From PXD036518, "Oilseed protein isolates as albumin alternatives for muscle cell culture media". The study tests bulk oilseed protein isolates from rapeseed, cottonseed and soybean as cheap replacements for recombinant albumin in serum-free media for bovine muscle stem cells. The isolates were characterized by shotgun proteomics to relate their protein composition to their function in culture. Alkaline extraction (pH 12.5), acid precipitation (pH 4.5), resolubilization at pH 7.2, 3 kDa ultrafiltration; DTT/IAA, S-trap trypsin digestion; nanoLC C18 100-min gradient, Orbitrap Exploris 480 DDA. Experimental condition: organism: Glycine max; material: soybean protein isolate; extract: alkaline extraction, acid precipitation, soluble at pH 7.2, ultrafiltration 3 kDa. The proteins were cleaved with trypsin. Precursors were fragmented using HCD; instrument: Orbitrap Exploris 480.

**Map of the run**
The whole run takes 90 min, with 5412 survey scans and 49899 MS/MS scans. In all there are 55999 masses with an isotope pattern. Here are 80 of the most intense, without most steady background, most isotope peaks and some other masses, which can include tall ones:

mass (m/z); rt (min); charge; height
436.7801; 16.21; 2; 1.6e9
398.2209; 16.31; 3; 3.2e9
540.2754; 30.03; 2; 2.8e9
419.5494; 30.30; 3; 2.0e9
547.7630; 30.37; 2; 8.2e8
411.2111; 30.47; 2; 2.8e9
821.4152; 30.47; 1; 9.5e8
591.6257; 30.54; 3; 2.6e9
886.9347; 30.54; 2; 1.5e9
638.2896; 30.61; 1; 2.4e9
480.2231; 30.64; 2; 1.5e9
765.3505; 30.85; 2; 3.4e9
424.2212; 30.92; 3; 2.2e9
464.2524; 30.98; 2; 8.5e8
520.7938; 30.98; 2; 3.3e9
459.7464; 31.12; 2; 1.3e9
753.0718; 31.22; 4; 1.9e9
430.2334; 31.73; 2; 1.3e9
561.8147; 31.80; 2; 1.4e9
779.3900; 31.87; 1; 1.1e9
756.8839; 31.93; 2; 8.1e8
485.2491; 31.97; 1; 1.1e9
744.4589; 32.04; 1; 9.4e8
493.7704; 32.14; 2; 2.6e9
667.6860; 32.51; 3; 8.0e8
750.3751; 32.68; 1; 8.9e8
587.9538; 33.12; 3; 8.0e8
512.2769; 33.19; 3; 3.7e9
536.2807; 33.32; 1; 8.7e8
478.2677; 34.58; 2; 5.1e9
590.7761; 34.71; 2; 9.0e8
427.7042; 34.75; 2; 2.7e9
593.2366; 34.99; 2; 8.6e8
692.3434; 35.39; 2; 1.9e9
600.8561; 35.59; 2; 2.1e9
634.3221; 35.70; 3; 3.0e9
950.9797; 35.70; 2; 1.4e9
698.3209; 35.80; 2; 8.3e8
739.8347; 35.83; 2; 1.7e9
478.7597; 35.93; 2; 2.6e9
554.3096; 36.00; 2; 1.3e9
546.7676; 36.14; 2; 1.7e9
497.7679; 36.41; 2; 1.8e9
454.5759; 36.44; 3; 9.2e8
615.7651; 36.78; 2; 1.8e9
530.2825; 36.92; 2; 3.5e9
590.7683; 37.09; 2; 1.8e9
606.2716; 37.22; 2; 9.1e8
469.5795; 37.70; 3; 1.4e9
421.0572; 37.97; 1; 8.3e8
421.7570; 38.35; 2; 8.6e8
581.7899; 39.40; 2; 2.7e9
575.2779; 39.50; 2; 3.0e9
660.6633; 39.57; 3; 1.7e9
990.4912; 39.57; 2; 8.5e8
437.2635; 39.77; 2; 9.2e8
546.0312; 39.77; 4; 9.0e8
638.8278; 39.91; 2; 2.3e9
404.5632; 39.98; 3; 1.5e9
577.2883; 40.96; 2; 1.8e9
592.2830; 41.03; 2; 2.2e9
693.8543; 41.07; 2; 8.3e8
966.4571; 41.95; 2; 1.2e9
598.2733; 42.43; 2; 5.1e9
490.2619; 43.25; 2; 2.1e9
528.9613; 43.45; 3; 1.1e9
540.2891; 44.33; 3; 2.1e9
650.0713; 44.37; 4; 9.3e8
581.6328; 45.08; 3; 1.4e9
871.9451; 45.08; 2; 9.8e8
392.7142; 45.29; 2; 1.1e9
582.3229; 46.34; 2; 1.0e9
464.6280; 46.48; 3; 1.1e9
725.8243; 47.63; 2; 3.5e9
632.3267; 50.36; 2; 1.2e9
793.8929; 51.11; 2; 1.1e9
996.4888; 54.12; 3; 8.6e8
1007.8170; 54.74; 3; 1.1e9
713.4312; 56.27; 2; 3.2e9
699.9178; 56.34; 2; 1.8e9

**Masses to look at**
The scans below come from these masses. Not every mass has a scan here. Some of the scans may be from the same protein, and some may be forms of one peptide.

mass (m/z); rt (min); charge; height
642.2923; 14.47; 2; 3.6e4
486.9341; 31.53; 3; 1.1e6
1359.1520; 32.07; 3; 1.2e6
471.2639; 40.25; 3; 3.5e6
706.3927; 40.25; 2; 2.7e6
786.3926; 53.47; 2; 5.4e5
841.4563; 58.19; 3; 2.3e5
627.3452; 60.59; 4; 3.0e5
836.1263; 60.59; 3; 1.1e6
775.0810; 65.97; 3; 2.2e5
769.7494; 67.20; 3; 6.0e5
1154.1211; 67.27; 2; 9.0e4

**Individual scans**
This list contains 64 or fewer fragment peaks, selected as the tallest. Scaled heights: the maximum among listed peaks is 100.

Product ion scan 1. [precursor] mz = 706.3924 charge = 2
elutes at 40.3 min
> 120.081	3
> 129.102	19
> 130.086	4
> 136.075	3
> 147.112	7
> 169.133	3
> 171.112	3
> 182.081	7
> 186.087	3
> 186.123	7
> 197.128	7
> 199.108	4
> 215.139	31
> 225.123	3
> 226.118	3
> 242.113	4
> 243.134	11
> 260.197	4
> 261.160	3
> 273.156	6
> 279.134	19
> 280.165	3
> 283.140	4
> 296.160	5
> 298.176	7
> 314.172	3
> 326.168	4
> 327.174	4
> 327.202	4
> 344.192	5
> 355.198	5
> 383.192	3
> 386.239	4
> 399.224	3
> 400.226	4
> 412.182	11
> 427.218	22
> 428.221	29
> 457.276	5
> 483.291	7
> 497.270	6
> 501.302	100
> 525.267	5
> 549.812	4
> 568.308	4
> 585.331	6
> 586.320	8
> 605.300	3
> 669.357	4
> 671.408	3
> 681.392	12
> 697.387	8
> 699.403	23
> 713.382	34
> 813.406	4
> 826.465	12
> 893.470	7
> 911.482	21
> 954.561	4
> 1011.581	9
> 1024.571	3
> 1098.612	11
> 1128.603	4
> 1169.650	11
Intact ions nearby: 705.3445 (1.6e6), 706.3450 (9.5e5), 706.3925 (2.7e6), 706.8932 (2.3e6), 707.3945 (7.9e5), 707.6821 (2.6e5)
Rank 1: EIASGKIPDPGSLK (prob. 99%)
Protein: Seed maturation protein PM22 (PM22, Q9XER5)
Labelled peaks: [(147.112, "y1"), (260.197, "y2"), (501.302, "y5"), (713.382, "y7"), (826.465, "y8"), (954.561, "y9"), (1011.581, "y10"), (1098.612, "y11"), (549.812, "y11^2"), (1169.650, "y12"), (585.331, "y12^2"), (243.134, "b2"), (314.172, "b3"), (586.320, "b6"), (699.403, "b7"), (911.482, "b9"), (129.102, "y1-18"), (130.086, "y1-17"), (386.239, "y4-18"), (483.291, "y5-18"), (225.123, "b2-18"), (296.160, "b3-18"), (383.192, "b4-18"), (568.308, "b6-18"), (681.392, "b7-18"), (893.470, "b9-18"), (215.139, "a2"), (671.408, "a7"), (697.387, "precursor-18^2"), (186.123, "internal GK"), (242.113, "internal PGS"), (273.156, "internal SGK"), (326.168, "internal IPD"), (344.192, "internal ASGK"), (355.198, "internal PGSL")]

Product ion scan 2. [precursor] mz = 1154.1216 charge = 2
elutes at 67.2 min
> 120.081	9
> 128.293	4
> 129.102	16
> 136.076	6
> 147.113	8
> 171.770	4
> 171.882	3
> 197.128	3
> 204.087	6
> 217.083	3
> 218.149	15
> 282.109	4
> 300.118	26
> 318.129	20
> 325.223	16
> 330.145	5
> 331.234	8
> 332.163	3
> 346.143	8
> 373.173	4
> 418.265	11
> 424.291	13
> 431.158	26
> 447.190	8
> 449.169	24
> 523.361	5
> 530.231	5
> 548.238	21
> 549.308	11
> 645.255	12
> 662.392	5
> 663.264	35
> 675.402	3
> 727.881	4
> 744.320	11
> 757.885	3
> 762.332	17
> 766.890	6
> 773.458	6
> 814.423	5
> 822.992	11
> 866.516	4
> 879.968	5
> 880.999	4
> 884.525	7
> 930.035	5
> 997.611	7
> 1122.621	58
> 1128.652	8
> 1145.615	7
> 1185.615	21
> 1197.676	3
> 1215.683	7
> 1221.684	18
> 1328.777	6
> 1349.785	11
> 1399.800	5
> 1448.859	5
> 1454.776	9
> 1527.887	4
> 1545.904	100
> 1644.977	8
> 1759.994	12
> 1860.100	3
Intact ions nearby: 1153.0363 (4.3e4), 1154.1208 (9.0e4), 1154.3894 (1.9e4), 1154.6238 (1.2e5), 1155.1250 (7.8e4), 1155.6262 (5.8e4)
Rank 1: DTTMVDVPVKVPYSILMSLAK (prob. 99%)
Protein: Seed maturation protein PM22 (PM22, Q9XER5)
Labelled peaks: [(147.113, "y1"), (218.149, "y2"), (331.234, "y3"), (418.265, "y4"), (549.308, "y5"), (662.392, "y6"), (1122.621, "y10"), (1221.684, "y11"), (1349.785, "y12"), (675.402, "y12^2"), (1448.859, "y13"), (1545.904, "y14"), (773.458, "y14^2"), (1644.977, "y15"), (822.992, "y15^2"), (1759.994, "y16"), (930.035, "y17^2"), (217.083, "b2"), (318.129, "b3"), (449.169, "b4"), (548.238, "b5"), (663.264, "b6"), (762.332, "b7"), (1185.615, "b11"), (766.890, "b14^2"), (879.968, "b16^2"), (129.102, "y1-18"), (1527.887, "y14-18"), (300.118, "b3-18"), (431.158, "b4-18"), (530.231, "b5-18"), (645.255, "b6-18"), (744.320, "b7-18"), (757.885, "b14-18^2"), (814.423, "b15-18^2"), (1145.615, "precursor-17^2"), (197.128, "internal VP"), (325.223, "internal PVK"), (332.163, "internal TMV"), (346.143, "internal MVD"), (424.291, "internal VPVK"), (447.190, "internal TMVD"), (136.076, "imm(Y)")]

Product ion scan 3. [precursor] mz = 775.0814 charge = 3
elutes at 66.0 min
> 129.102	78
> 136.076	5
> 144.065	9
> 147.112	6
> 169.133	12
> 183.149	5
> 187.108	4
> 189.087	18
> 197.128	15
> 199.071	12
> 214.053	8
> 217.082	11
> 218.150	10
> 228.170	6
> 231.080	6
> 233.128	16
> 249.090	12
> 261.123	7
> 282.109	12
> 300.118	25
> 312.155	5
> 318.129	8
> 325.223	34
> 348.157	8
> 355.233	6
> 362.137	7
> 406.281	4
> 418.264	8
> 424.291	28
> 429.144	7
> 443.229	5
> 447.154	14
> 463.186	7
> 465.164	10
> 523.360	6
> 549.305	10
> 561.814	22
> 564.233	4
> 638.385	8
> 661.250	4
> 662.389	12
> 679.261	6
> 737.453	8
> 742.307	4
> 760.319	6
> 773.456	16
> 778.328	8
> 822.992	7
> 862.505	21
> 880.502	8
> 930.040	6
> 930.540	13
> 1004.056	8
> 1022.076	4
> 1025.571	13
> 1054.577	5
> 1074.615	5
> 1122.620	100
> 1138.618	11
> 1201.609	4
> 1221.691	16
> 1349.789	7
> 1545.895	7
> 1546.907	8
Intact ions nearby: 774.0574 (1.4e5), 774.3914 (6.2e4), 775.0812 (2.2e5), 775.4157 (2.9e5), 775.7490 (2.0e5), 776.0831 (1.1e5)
Relative to scan 2, the neutral mass is about 15.99 Da heavier. Recurring here: scan 2's y6, y10, y11, y12, y14, y14^2, y15^2 and y17^2. Moved by the same mass: that scan's b4 to 465.164, b5 to 564.233, b6 to 679.261, b7 to 778.328, b11 to 1201.609.
Rank 1: DTTM[Oxidation]VDVPVKVPYSILMSLAK (prob. 99%)
Protein: Seed maturation protein PM22 (PM22, Q9XER5)
Labelled peaks: [(147.112, "y1"), (218.150, "y2"), (418.264, "y4"), (549.305, "y5"), (662.389, "y6"), (862.505, "y8"), (1025.571, "y9"), (1122.620, "y10"), (561.814, "y10^2"), (1221.691, "y11"), (1349.789, "y12"), (1545.895, "y14"), (773.456, "y14^2"), (822.992, "y15^2"), (880.502, "y16^2"), (930.040, "y17^2"), (217.082, "b2"), (318.129, "b3"), (465.164, "b4"), (564.233, "b5"), (679.261, "b6"), (778.328, "b7"), (1201.609, "b11"), (129.102, "y1-18"), (199.071, "b2-18"), (300.118, "b3-18"), (447.154, "b4-18"), (661.250, "b6-18"), (760.319, "b7-18"), (189.087, "a2"), (169.133, "internal VP-28"), (197.128, "internal VP"), (228.170, "internal VK"), (231.080, "internal TM[Oxidation]-18"), (233.128, "internal PY-28"), (249.090, "internal TM[Oxidation]"), (261.123, "internal PY"), (312.155, "internal DVP"), (325.223, "internal PVK"), (348.157, "internal TM[Oxidation]V"), (362.137, "internal M[Oxidation]VD"), (424.291, "internal VPVK"), (463.186, "internal TM[Oxidation]VD"), (136.076, "imm(Y)"), (1546.907, "y14 13C")]

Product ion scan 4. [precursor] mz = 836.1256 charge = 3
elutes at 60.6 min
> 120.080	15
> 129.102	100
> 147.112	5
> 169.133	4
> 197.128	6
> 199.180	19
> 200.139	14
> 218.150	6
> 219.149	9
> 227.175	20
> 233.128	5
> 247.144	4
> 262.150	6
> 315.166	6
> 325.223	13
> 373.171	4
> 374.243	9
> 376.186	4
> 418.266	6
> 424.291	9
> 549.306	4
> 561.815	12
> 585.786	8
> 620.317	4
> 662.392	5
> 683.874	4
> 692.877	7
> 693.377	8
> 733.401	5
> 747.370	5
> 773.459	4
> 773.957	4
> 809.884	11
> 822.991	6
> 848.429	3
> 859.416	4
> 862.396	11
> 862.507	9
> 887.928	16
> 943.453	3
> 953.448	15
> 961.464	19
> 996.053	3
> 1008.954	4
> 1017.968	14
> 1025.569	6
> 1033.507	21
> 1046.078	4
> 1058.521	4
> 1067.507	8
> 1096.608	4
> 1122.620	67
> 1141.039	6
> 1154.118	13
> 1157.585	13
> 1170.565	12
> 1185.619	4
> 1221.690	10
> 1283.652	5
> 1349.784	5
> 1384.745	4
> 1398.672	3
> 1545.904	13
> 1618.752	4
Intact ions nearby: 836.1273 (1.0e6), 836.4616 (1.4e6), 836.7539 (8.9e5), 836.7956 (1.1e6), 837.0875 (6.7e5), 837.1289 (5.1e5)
Against scan 2, this peptide measures about 199.13 Da heavier. Recurring here: that scan's y5, y6, y10, y11, y12, y14, y14^2 and y15^2. Shifted by that mass: scan 2's b5 to 747.370 (b7 here), b6 to 862.396 (b8 here), b7 to 961.464 (b9 here), b11 to 1384.745 (b13 here).
Rank 1: AKDTTMVDVPVKVPYSILMSLAK (prob. 99%)
Protein: Seed maturation protein PM22 (PM22, Q9XER5)
Labelled peaks: [(147.112, "y1"), (218.150, "y2"), (418.266, "y4"), (549.306, "y5"), (662.392, "y6"), (862.507, "y8"), (1025.569, "y9"), (1122.620, "y10"), (561.815, "y10^2"), (1221.690, "y11"), (1349.784, "y12"), (1545.904, "y14"), (773.459, "y14^2"), (822.991, "y15^2"), (1046.078, "y19^2"), (1096.608, "y20^2"), (1154.118, "y21^2"), (200.139, "b2"), (315.166, "b3"), (747.370, "b7"), (862.396, "b8"), (961.464, "b9"), (1058.521, "b10"), (1157.585, "b11"), (1384.745, "b13"), (692.877, "b13^2"), (129.102, "y1-18"), (943.453, "b9-18"), (683.874, "b13-18^2"), (169.133, "internal VP-28"), (197.128, "internal VP"), (325.223, "internal PVK"), (424.291, "internal VPVK"), (693.377, "b13^2 13C"), (773.957, "y14^2 13C")]
Apparently also in the isolation window: LLFVEMGVGYDLHGQDITAAAMR (3+), giving b2 227.175, b3 374.243, y6 620.317, y7 733.401, y8 848.429, y10 1033.507, y11 1170.565, y12 1283.652, y13 1398.672

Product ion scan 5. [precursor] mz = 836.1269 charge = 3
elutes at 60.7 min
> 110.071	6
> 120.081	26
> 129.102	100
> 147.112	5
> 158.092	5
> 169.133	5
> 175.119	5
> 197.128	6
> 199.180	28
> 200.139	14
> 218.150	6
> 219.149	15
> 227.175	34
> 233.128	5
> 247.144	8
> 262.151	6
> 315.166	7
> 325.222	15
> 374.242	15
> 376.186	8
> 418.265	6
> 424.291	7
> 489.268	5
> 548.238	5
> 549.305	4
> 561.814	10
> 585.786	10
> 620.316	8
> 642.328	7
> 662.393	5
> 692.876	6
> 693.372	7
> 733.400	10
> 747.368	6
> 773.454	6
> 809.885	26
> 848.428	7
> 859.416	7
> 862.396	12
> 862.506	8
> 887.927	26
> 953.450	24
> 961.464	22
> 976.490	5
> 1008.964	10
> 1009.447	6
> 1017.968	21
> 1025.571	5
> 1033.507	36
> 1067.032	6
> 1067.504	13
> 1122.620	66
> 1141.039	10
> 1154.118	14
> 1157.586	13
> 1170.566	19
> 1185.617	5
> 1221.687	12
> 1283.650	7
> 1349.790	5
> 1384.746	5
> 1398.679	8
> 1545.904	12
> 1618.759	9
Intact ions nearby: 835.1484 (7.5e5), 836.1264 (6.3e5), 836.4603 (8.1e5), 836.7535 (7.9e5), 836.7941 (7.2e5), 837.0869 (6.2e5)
The same precursor as scan 4 and at about the same time. Shared peaks include that scan's y9, y10, y10^2, y11, y12, y14, y14^2 and y21^2.
Rank 1: AKDTTMVDVPVKVPYSILMSLAK (prob. 99%)
Protein: Seed maturation protein PM22 (PM22, Q9XER5)
Labelled peaks: [(147.112, "y1"), (218.150, "y2"), (418.265, "y4"), (549.305, "y5"), (662.393, "y6"), (862.506, "y8"), (1025.571, "y9"), (1122.620, "y10"), (561.814, "y10^2"), (1221.687, "y11"), (1349.790, "y12"), (1545.904, "y14"), (773.454, "y14^2"), (1154.118, "y21^2"), (200.139, "b2"), (315.166, "b3"), (747.368, "b7"), (862.396, "b8"), (961.464, "b9"), (1157.586, "b11"), (1384.746, "b13"), (692.876, "b13^2"), (129.102, "y1-18"), (325.222, "internal PVK"), (424.291, "internal VPVK"), (693.372, "b13^2 13C")]
Apparently also in the isolation window: LLFVEMGVGYDLHGQDITAAAMR (3+), giving y1 175.119, b2 227.175, b3 374.242, y6 620.316, y7 733.400, y8 848.428, y9 976.490, y10 1033.507, y11 1170.566, y12 1283.650, y13 1398.679, y15 1618.759

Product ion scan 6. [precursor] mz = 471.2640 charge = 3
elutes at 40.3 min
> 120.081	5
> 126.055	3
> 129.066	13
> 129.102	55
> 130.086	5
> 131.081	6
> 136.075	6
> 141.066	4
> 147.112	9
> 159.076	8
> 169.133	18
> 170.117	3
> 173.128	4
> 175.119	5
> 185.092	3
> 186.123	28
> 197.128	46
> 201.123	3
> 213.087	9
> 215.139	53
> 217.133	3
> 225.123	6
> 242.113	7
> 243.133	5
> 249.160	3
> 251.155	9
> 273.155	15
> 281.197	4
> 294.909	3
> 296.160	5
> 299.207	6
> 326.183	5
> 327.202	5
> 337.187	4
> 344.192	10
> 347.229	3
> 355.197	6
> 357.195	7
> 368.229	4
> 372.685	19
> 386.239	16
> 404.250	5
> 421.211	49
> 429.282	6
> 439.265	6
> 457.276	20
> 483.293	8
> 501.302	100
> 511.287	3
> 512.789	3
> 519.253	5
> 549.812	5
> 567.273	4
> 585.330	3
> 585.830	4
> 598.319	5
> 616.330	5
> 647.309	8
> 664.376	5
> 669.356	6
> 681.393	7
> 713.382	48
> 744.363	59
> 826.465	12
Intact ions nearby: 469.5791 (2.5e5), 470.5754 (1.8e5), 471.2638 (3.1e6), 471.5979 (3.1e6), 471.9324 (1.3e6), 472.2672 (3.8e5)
Same neutral mass as scan 1, in a different charge state and at about the same time. Shared peaks include scan 1's b2, y1, y5, y7, y8, y11^2 and y12^2.
Rank 1: EIASGKIPDPGSLK (prob. 99%)
Protein: Seed maturation protein PM22 (PM22, Q9XER5)
Labelled peaks: [(147.112, "y1"), (347.229, "y3"), (404.250, "y4"), (501.302, "y5"), (251.155, "y5^2"), (616.330, "y6"), (713.382, "y7"), (357.195, "y7^2"), (826.465, "y8"), (549.812, "y11^2"), (585.330, "y12^2"), (243.133, "b2"), (129.102, "y1-18"), (130.086, "y1-17"), (386.239, "y4-18"), (483.293, "y5-18"), (598.319, "y6-18"), (225.123, "b2-18"), (296.160, "b3-18"), (681.393, "b7-18"), (215.139, "a2"), (242.113, "internal PGS"), (273.155, "internal SGK"), (299.207, "internal GKI"), (344.192, "internal ASGK"), (355.197, "internal PGSL"), (567.273, "internal PDPGSL"), (585.830, "y12^2 13C")]

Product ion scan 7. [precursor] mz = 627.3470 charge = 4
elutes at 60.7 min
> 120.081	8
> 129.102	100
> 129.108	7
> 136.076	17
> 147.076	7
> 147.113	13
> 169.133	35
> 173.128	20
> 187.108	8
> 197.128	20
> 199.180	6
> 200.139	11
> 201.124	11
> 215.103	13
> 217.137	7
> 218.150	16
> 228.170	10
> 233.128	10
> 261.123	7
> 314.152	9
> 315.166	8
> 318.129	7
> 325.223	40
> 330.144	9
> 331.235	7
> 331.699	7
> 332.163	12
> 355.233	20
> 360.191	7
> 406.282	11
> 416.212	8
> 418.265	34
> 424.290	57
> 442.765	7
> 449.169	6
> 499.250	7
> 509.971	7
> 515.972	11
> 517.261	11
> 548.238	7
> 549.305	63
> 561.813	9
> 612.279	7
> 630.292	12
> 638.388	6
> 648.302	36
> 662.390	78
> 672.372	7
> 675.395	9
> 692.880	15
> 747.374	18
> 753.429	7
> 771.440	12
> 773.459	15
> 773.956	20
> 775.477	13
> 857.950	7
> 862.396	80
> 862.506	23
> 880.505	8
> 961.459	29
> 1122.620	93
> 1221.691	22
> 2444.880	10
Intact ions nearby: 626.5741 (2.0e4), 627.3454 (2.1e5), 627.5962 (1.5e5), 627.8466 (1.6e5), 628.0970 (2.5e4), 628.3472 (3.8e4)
The same neutral mass as scan 5, at another charge and at about the same time. Shared peaks include that scan's y4, y5, y6, y8, y10, y10^2, y11 and y14^2.
Rank 1: AKDTTMVDVPVKVPYSILMSLAK (prob. 99%)
Protein: Seed maturation protein PM22 (PM22, Q9XER5)
Labelled peaks: [(147.113, "y1"), (218.150, "y2"), (331.235, "y3"), (418.265, "y4"), (549.305, "y5"), (662.390, "y6"), (331.699, "y6^2"), (775.477, "y7"), (862.506, "y8"), (1122.620, "y10"), (561.813, "y10^2"), (1221.691, "y11"), (675.395, "y12^2"), (773.459, "y14^2"), (515.972, "y14^3"), (880.505, "y16^2"), (200.139, "b2"), (315.166, "b3"), (416.212, "b4"), (517.261, "b5"), (648.302, "b6"), (747.374, "b7"), (862.396, "b8"), (961.459, "b9"), (692.880, "b13^2"), (129.102, "y1-18"), (201.124, "y2-17"), (499.250, "b5-18"), (630.292, "b6-18"), (169.133, "internal VP-28"), (187.108, "internal VD-28"), (197.128, "internal VP"), (215.103, "internal VD"), (228.170, "internal VK"), (233.128, "internal PY-28"), (261.123, "internal PY"), (314.152, "internal TMV-18"), (318.129, "internal DTT"), (325.223, "internal PVK"), (332.163, "internal TMV"), (360.191, "internal VPY"), (424.290, "internal VPVK"), (449.169, "internal DTTM"), (136.076, "imm(Y)"), (773.956, "y14^2 13C")]

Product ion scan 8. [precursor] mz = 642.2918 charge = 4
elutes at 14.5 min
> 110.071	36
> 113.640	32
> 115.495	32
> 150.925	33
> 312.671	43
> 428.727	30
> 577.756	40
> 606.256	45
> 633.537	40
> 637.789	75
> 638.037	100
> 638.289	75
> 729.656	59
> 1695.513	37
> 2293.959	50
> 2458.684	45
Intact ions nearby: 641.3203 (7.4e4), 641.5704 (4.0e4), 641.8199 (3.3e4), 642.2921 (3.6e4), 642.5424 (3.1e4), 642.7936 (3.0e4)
Rank 1: unassigned

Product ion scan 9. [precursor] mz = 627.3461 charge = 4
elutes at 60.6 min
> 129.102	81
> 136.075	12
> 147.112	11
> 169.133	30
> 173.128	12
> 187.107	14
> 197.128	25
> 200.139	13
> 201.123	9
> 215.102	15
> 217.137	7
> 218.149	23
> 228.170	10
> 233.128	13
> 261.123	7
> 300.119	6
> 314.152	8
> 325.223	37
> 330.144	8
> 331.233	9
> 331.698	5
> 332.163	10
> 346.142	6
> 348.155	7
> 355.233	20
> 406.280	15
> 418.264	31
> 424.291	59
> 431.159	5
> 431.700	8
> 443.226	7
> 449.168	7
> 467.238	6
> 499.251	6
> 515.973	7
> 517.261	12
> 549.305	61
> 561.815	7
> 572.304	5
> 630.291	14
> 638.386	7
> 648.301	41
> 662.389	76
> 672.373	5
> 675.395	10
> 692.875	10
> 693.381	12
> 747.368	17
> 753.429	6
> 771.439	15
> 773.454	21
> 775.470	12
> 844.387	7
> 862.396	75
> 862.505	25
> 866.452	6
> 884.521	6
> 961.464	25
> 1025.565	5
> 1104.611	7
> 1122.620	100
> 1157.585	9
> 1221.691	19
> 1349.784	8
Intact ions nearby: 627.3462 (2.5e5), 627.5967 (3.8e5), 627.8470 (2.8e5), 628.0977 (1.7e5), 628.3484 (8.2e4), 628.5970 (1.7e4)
The same neutral mass as scan 4, at another charge and at about the same time. Recurring here: that scan's y6, y8, y9, y10, y10^2, y11, y12 and y14^2.
Rank 1: AKDTTMVDVPVKVPYSILMSLAK (prob. 99%)
Protein: Seed maturation protein PM22 (PM22, Q9XER5)
Labelled peaks: [(147.112, "y1"), (218.149, "y2"), (331.233, "y3"), (418.264, "y4"), (549.305, "y5"), (662.389, "y6"), (331.698, "y6^2"), (775.470, "y7"), (862.505, "y8"), (1025.565, "y9"), (1122.620, "y10"), (561.815, "y10^2"), (1221.691, "y11"), (1349.784, "y12"), (675.395, "y12^2"), (773.454, "y14^2"), (515.973, "y14^3"), (200.139, "b2"), (517.261, "b5"), (648.301, "b6"), (747.368, "b7"), (862.396, "b8"), (431.700, "b8^2"), (961.464, "b9"), (1157.585, "b11"), (692.875, "b13^2"), (866.452, "b16^2"), (129.102, "y1-18"), (201.123, "y2-17"), (1104.611, "y10-18"), (499.251, "b5-18"), (630.291, "b6-18"), (844.387, "b8-18"), (169.133, "internal VP-28"), (187.107, "internal VD-28"), (197.128, "internal VP"), (215.102, "internal VD"), (228.170, "internal VK"), (233.128, "internal PY-28"), (261.123, "internal PY"), (314.152, "internal TMV-18"), (325.223, "internal PVK"), (330.144, "internal PYS-18"), (332.163, "internal TMV"), (346.142, "internal MVD"), (348.155, "internal PYS"), (424.291, "internal VPVK"), (449.168, "internal DTTM"), (136.075, "imm(Y)"), (693.381, "b13^2 13C")]

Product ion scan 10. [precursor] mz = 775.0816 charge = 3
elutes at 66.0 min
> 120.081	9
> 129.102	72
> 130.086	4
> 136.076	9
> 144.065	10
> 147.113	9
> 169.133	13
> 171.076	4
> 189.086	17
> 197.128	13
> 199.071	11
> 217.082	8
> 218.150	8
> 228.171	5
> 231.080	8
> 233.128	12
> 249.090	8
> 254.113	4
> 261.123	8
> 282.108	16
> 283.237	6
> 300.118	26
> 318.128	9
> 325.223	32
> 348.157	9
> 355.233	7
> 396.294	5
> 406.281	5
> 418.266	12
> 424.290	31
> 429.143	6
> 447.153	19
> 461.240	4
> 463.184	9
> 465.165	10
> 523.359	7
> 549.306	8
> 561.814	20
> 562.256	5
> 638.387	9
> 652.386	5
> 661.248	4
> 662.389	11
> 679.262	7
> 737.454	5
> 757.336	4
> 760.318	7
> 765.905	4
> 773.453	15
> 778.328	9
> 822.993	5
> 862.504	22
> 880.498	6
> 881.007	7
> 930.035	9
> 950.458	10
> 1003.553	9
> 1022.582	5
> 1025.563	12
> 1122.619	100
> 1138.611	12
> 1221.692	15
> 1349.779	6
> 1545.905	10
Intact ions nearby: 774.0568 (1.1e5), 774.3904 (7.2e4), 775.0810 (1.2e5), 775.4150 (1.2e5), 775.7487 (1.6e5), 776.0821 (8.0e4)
The same precursor as scan 3 and at about the same time. Recurring here: that scan's y10^2, y11, y12, y14, y14^2, y15^2, y16^2 and y17^2.
Rank 1: DTTM[Oxidation]VDVPVKVPYSILMSLAK (prob. 99%)
Protein: Seed maturation protein PM22 (PM22, Q9XER5)
Labelled peaks: [(147.113, "y1"), (218.150, "y2"), (418.266, "y4"), (549.306, "y5"), (662.389, "y6"), (862.504, "y8"), (1025.563, "y9"), (1122.619, "y10"), (561.814, "y10^2"), (1221.692, "y11"), (1349.779, "y12"), (1545.905, "y14"), (773.453, "y14^2"), (822.993, "y15^2"), (880.498, "y16^2"), (930.035, "y17^2"), (1003.553, "y18^2"), (217.082, "b2"), (318.128, "b3"), (465.165, "b4"), (679.262, "b6"), (778.328, "b7"), (129.102, "y1-18"), (130.086, "y1-17"), (199.071, "b2-18"), (300.118, "b3-18"), (447.153, "b4-18"), (661.248, "b6-18"), (760.318, "b7-18"), (189.086, "a2"), (169.133, "internal VP-28"), (197.128, "internal VP"), (228.171, "internal VK"), (231.080, "internal TM[Oxidation]-18"), (233.128, "internal PY-28"), (249.090, "internal TM[Oxidation]"), (261.123, "internal PY"), (325.223, "internal PVK"), (348.157, "internal TM[Oxidation]V"), (424.290, "internal VPVK"), (461.240, "internal PYSI"), (463.184, "internal TM[Oxidation]VD"), (136.076, "imm(Y)"), (881.007, "y16^2 13C")]

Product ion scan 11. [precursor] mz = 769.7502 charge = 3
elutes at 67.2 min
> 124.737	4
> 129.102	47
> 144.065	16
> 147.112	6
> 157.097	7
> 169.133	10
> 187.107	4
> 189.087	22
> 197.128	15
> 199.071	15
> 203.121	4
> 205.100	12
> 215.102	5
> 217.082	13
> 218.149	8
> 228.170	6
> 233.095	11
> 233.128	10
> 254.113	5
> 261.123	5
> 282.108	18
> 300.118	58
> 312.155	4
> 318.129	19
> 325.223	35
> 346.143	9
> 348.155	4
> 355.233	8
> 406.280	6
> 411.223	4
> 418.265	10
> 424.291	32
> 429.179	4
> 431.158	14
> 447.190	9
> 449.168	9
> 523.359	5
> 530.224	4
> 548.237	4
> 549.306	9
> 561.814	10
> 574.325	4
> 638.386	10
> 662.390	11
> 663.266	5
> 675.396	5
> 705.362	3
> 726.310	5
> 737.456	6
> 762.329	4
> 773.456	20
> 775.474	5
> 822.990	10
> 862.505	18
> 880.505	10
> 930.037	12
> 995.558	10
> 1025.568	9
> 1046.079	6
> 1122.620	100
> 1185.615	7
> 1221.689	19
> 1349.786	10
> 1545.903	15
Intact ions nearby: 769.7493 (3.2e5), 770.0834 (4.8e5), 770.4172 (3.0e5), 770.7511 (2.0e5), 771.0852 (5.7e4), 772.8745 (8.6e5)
The same neutral mass as scan 2, at another charge and at about the same time. The peaks in common include scan 2's y10, y11, y12, y12^2, y14, y14^2, y15^2 and y17^2.
Rank 1: DTTMVDVPVKVPYSILMSLAK (prob. 99%)
Protein: Seed maturation protein PM22 (PM22, Q9XER5)
Labelled peaks: [(147.112, "y1"), (218.149, "y2"), (418.265, "y4"), (549.306, "y5"), (662.390, "y6"), (775.474, "y7"), (862.505, "y8"), (1025.568, "y9"), (1122.620, "y10"), (561.814, "y10^2"), (1221.689, "y11"), (1349.786, "y12"), (675.396, "y12^2"), (1545.903, "y14"), (773.456, "y14^2"), (822.990, "y15^2"), (880.505, "y16^2"), (930.037, "y17^2"), (995.558, "y18^2"), (1046.079, "y19^2"), (217.082, "b2"), (318.129, "b3"), (449.168, "b4"), (548.237, "b5"), (663.266, "b6"), (762.329, "b7"), (1185.615, "b11"), (129.102, "y1-18"), (199.071, "b2-18"), (300.118, "b3-18"), (431.158, "b4-18"), (530.224, "b5-18"), (189.087, "a2"), (169.133, "internal VP-28"), (187.107, "internal VD-28"), (197.128, "internal VP"), (205.100, "internal TM-28"), (215.102, "internal VD"), (228.170, "internal VK"), (233.095, "internal TM"), (233.128, "internal PY-28"), (261.123, "internal PY"), (312.155, "internal DVP"), (325.223, "internal PVK"), (346.143, "internal MVD"), (348.155, "internal PYS"), (411.223, "internal VDVP"), (424.291, "internal VPVK"), (447.190, "internal TMVD"), (574.325, "internal PYSIL"), (705.362, "internal PYSILM")]

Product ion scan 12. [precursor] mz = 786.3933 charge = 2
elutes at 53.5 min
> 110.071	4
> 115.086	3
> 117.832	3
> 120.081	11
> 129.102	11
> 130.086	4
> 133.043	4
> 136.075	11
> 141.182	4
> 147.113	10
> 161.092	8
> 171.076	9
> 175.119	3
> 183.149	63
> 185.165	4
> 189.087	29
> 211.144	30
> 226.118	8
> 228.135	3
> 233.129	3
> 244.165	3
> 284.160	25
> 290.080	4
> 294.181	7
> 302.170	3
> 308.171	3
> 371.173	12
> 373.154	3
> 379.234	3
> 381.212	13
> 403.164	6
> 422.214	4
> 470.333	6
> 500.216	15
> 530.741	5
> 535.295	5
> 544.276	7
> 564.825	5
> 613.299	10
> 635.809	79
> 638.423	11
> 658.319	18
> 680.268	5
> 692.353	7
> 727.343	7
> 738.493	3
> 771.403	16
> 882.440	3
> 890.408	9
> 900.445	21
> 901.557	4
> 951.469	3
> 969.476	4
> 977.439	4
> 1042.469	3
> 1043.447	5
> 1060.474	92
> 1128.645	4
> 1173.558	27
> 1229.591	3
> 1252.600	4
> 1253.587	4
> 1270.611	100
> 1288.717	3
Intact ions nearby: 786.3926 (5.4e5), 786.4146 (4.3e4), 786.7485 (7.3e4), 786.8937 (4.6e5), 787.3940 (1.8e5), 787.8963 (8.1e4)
Rank 1: TSIPIC[Carbamidomethyl]EINYSFK (prob. 99%)
Protein: Seed maturation protein PM22 (PM22, Q9XER5)
Labelled peaks: [(147.113, "y1"), (294.181, "y2"), (381.212, "y3"), (544.276, "y4"), (658.319, "y5"), (771.403, "y6"), (900.445, "y7"), (1060.474, "y8"), (530.741, "y8^2"), (1173.558, "y9"), (1270.611, "y10"), (635.809, "y10^2"), (692.353, "y11^2"), (189.087, "b2"), (302.170, "b3"), (129.102, "y1-18"), (130.086, "y1-17"), (882.440, "y7-18"), (1042.469, "y8-18"), (1043.447, "y8-17"), (1252.600, "y10-18"), (1253.587, "y10-17"), (171.076, "b2-18"), (284.160, "b3-18"), (161.092, "a2"), (183.149, "internal IP-28"), (211.144, "internal IP"), (228.135, "internal IN"), (290.080, "internal C[Carbamidomethyl]E"), (371.173, "internal PIC[Carbamidomethyl]"), (403.164, "internal IC[Carbamidomethyl]E"), (500.216, "internal PIC[Carbamidomethyl]E"), (613.299, "internal PIC[Carbamidomethyl]EI"), (727.343, "internal PIC[Carbamidomethyl]EIN"), (120.081, "imm(F)"), (133.043, "imm(C(cam))"), (136.075, "imm(Y)")]

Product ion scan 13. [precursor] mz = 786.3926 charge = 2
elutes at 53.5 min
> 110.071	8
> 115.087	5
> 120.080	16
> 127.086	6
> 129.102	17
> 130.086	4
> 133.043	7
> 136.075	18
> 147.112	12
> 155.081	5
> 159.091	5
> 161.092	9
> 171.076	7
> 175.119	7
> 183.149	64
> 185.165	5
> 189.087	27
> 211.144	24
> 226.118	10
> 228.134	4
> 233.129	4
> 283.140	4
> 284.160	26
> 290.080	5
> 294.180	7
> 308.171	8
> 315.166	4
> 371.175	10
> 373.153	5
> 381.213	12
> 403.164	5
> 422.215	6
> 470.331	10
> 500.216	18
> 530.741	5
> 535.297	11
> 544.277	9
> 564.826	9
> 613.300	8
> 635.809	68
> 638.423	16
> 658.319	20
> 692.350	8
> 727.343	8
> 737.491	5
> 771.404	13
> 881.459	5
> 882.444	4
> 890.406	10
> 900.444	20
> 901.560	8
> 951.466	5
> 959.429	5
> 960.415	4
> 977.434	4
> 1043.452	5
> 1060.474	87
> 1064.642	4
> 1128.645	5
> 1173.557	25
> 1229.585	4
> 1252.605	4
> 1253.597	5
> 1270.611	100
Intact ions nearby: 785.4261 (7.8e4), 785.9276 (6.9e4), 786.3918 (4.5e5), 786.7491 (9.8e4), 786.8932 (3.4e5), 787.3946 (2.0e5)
The same precursor as scan 12 and at about the same time. Shared peaks include scan 12's y6, y7, y8, y8^2, y9, y10, y10^2 and y11^2.
Rank 1: TSIPIC[Carbamidomethyl]EINYSFK (prob. 99%)
Protein: Seed maturation protein PM22 (PM22, Q9XER5)
Labelled peaks: [(147.112, "y1"), (294.180, "y2"), (381.213, "y3"), (544.277, "y4"), (658.319, "y5"), (771.404, "y6"), (900.444, "y7"), (1060.474, "y8"), (530.741, "y8^2"), (1173.557, "y9"), (1270.611, "y10"), (635.809, "y10^2"), (692.350, "y11^2"), (189.087, "b2"), (129.102, "y1-18"), (130.086, "y1-17"), (1043.452, "y8-17"), (1252.605, "y10-18"), (171.076, "b2-18"), (284.160, "b3-18"), (161.092, "a2"), (183.149, "internal IP-28"), (211.144, "internal IP"), (228.134, "internal IN"), (290.080, "internal C[Carbamidomethyl]E"), (371.175, "internal PIC[Carbamidomethyl]"), (403.164, "internal IC[Carbamidomethyl]E"), (500.216, "internal PIC[Carbamidomethyl]E"), (613.300, "internal PIC[Carbamidomethyl]EI"), (727.343, "internal PIC[Carbamidomethyl]EIN"), (120.080, "imm(F)"), (133.043, "imm(C(cam))"), (136.075, "imm(Y)")]

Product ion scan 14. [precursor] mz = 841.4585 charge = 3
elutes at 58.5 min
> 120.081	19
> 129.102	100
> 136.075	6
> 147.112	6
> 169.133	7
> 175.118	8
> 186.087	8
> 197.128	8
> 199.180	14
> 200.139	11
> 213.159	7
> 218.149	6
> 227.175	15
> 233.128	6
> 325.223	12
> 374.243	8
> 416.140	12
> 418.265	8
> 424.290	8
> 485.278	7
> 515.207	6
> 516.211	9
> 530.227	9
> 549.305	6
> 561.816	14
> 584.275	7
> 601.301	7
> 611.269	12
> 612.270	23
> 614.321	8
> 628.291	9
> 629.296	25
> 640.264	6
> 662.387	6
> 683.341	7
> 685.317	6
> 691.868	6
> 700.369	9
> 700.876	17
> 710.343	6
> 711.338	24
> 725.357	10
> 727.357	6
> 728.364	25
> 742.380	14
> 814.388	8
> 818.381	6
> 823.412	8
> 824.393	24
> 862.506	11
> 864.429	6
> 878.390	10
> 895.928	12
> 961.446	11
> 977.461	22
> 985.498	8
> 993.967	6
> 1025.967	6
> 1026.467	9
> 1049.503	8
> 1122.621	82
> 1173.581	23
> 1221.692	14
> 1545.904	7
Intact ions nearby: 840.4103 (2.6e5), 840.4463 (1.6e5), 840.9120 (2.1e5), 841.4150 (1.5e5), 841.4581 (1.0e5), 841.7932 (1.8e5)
Compared with scan 7, the neutral mass is about 15.99 Da heavier. Shared peaks include that scan's y2, y4, y5, y6, y8, y10, y10^2 and y11. Moved by the same mass, divided by the ion's charge: that scan's b8 to 878.390, b9 to 977.461, b13^2 to 700.876.
Rank 1: AKDTTM[Oxidation]VDVPVKVPYSILMSLAK (prob. 99%)
Protein: Seed maturation protein PM22 (PM22, Q9XER5)
Labelled peaks: [(147.112, "y1"), (218.149, "y2"), (418.265, "y4"), (549.305, "y5"), (662.387, "y6"), (862.506, "y8"), (1122.621, "y10"), (561.816, "y10^2"), (1221.692, "y11"), (1545.904, "y14"), (200.139, "b2"), (878.390, "b8"), (977.461, "b9"), (1173.581, "b11"), (700.876, "b13^2"), (129.102, "y1-18"), (814.388, "b8-64"), (691.868, "b13-18^2"), (325.223, "internal PVK"), (424.290, "internal VPVK"), (136.075, "imm(Y)")]

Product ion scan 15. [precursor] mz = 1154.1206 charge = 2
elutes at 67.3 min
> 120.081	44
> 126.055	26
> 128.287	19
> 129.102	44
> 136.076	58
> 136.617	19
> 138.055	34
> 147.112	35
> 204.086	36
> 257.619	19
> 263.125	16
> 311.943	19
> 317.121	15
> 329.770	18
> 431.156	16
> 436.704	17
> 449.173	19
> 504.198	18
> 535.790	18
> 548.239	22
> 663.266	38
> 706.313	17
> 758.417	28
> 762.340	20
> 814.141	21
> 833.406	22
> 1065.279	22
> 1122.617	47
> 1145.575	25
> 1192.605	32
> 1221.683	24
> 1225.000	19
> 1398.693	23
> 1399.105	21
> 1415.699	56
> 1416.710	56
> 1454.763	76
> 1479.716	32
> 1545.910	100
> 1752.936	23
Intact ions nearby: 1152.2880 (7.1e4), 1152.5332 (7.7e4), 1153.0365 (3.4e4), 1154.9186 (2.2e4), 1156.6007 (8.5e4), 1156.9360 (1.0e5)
Same precursor as scan 2 and at about the same time. Recurring here: that scan's b4, b5, b6, b7, y1, y10, y11 and y14.
Rank 1: DTTMVDVPVKVPYSILMSLAK (prob. 90%)
Protein: Seed maturation protein PM22 (PM22, Q9XER5)
Labelled peaks: [(147.112, "y1"), (1122.617, "y10"), (1221.683, "y11"), (1545.910, "y14"), (449.173, "b4"), (548.239, "b5"), (663.266, "b6"), (762.340, "b7"), (129.102, "y1-18"), (431.156, "b4-18"), (136.076, "imm(Y)")]

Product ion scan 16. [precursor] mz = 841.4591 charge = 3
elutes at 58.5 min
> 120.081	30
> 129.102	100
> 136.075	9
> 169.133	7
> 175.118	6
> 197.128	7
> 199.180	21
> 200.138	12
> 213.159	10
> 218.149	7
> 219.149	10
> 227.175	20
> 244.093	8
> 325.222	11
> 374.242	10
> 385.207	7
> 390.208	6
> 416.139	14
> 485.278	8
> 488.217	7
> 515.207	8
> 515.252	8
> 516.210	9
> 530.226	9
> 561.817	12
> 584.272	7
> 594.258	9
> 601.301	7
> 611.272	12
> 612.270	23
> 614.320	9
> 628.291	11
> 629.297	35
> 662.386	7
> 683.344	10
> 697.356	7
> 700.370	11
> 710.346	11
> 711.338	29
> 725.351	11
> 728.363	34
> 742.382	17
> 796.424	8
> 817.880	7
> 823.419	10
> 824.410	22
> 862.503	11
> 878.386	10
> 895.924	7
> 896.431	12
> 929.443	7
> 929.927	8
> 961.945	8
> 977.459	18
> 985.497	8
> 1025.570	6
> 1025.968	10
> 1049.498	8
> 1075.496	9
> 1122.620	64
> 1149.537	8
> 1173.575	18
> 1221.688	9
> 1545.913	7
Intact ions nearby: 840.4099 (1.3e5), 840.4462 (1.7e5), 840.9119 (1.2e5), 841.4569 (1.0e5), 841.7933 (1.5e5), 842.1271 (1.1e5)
The same precursor as scan 14 and at about the same time. Shared peaks include that scan's b11, y2, y6, y8, y10, y10^2, y11 and y14.
Rank 1: AKDTTM[Oxidation]VDVPVKVPYSILMSLAK (prob. 90%)
Protein: Seed maturation protein PM22 (PM22, Q9XER5)
Labelled peaks: [(218.149, "y2"), (662.386, "y6"), (862.503, "y8"), (1025.570, "y9"), (1122.620, "y10"), (561.817, "y10^2"), (1221.688, "y11"), (1545.913, "y14"), (200.138, "b2"), (878.386, "b8"), (977.459, "b9"), (1173.575, "b11"), (129.102, "y1-18"), (325.222, "internal PVK"), (136.075, "imm(Y)")]

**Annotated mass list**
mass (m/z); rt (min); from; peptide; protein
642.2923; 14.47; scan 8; unknown; -
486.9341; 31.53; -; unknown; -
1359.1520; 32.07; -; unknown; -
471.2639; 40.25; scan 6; EIASGKIPDPGSLK; PM22
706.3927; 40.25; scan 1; EIASGKIPDPGSLK; PM22
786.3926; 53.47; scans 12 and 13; TSIPIC[Carbamidomethyl]EINYSFK; PM22
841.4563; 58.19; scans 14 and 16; AKDTTM[Oxidation]VDVPVKVPYSILMSLAK; PM22
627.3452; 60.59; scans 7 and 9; AKDTTMVDVPVKVPYSILMSLAK; PM22
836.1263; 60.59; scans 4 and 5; AKDTTMVDVPVKVPYSILMSLAK; PM22
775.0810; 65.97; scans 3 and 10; DTTM[Oxidation]VDVPVKVPYSILMSLAK; PM22
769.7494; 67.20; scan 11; DTTMVDVPVKVPYSILMSLAK; PM22
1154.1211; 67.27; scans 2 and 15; DTTMVDVPVKVPYSILMSLAK; PM22

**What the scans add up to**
- Scans 1, 2, 3, 4, 5, 6, 7, 9, 10, 11, 12, 13, 14, 15 and 16: 4 peptides of Seed maturation protein PM22 (PM22, Q9XER5). These scans cover residues 53-65 and 70-106 of its 152 residues.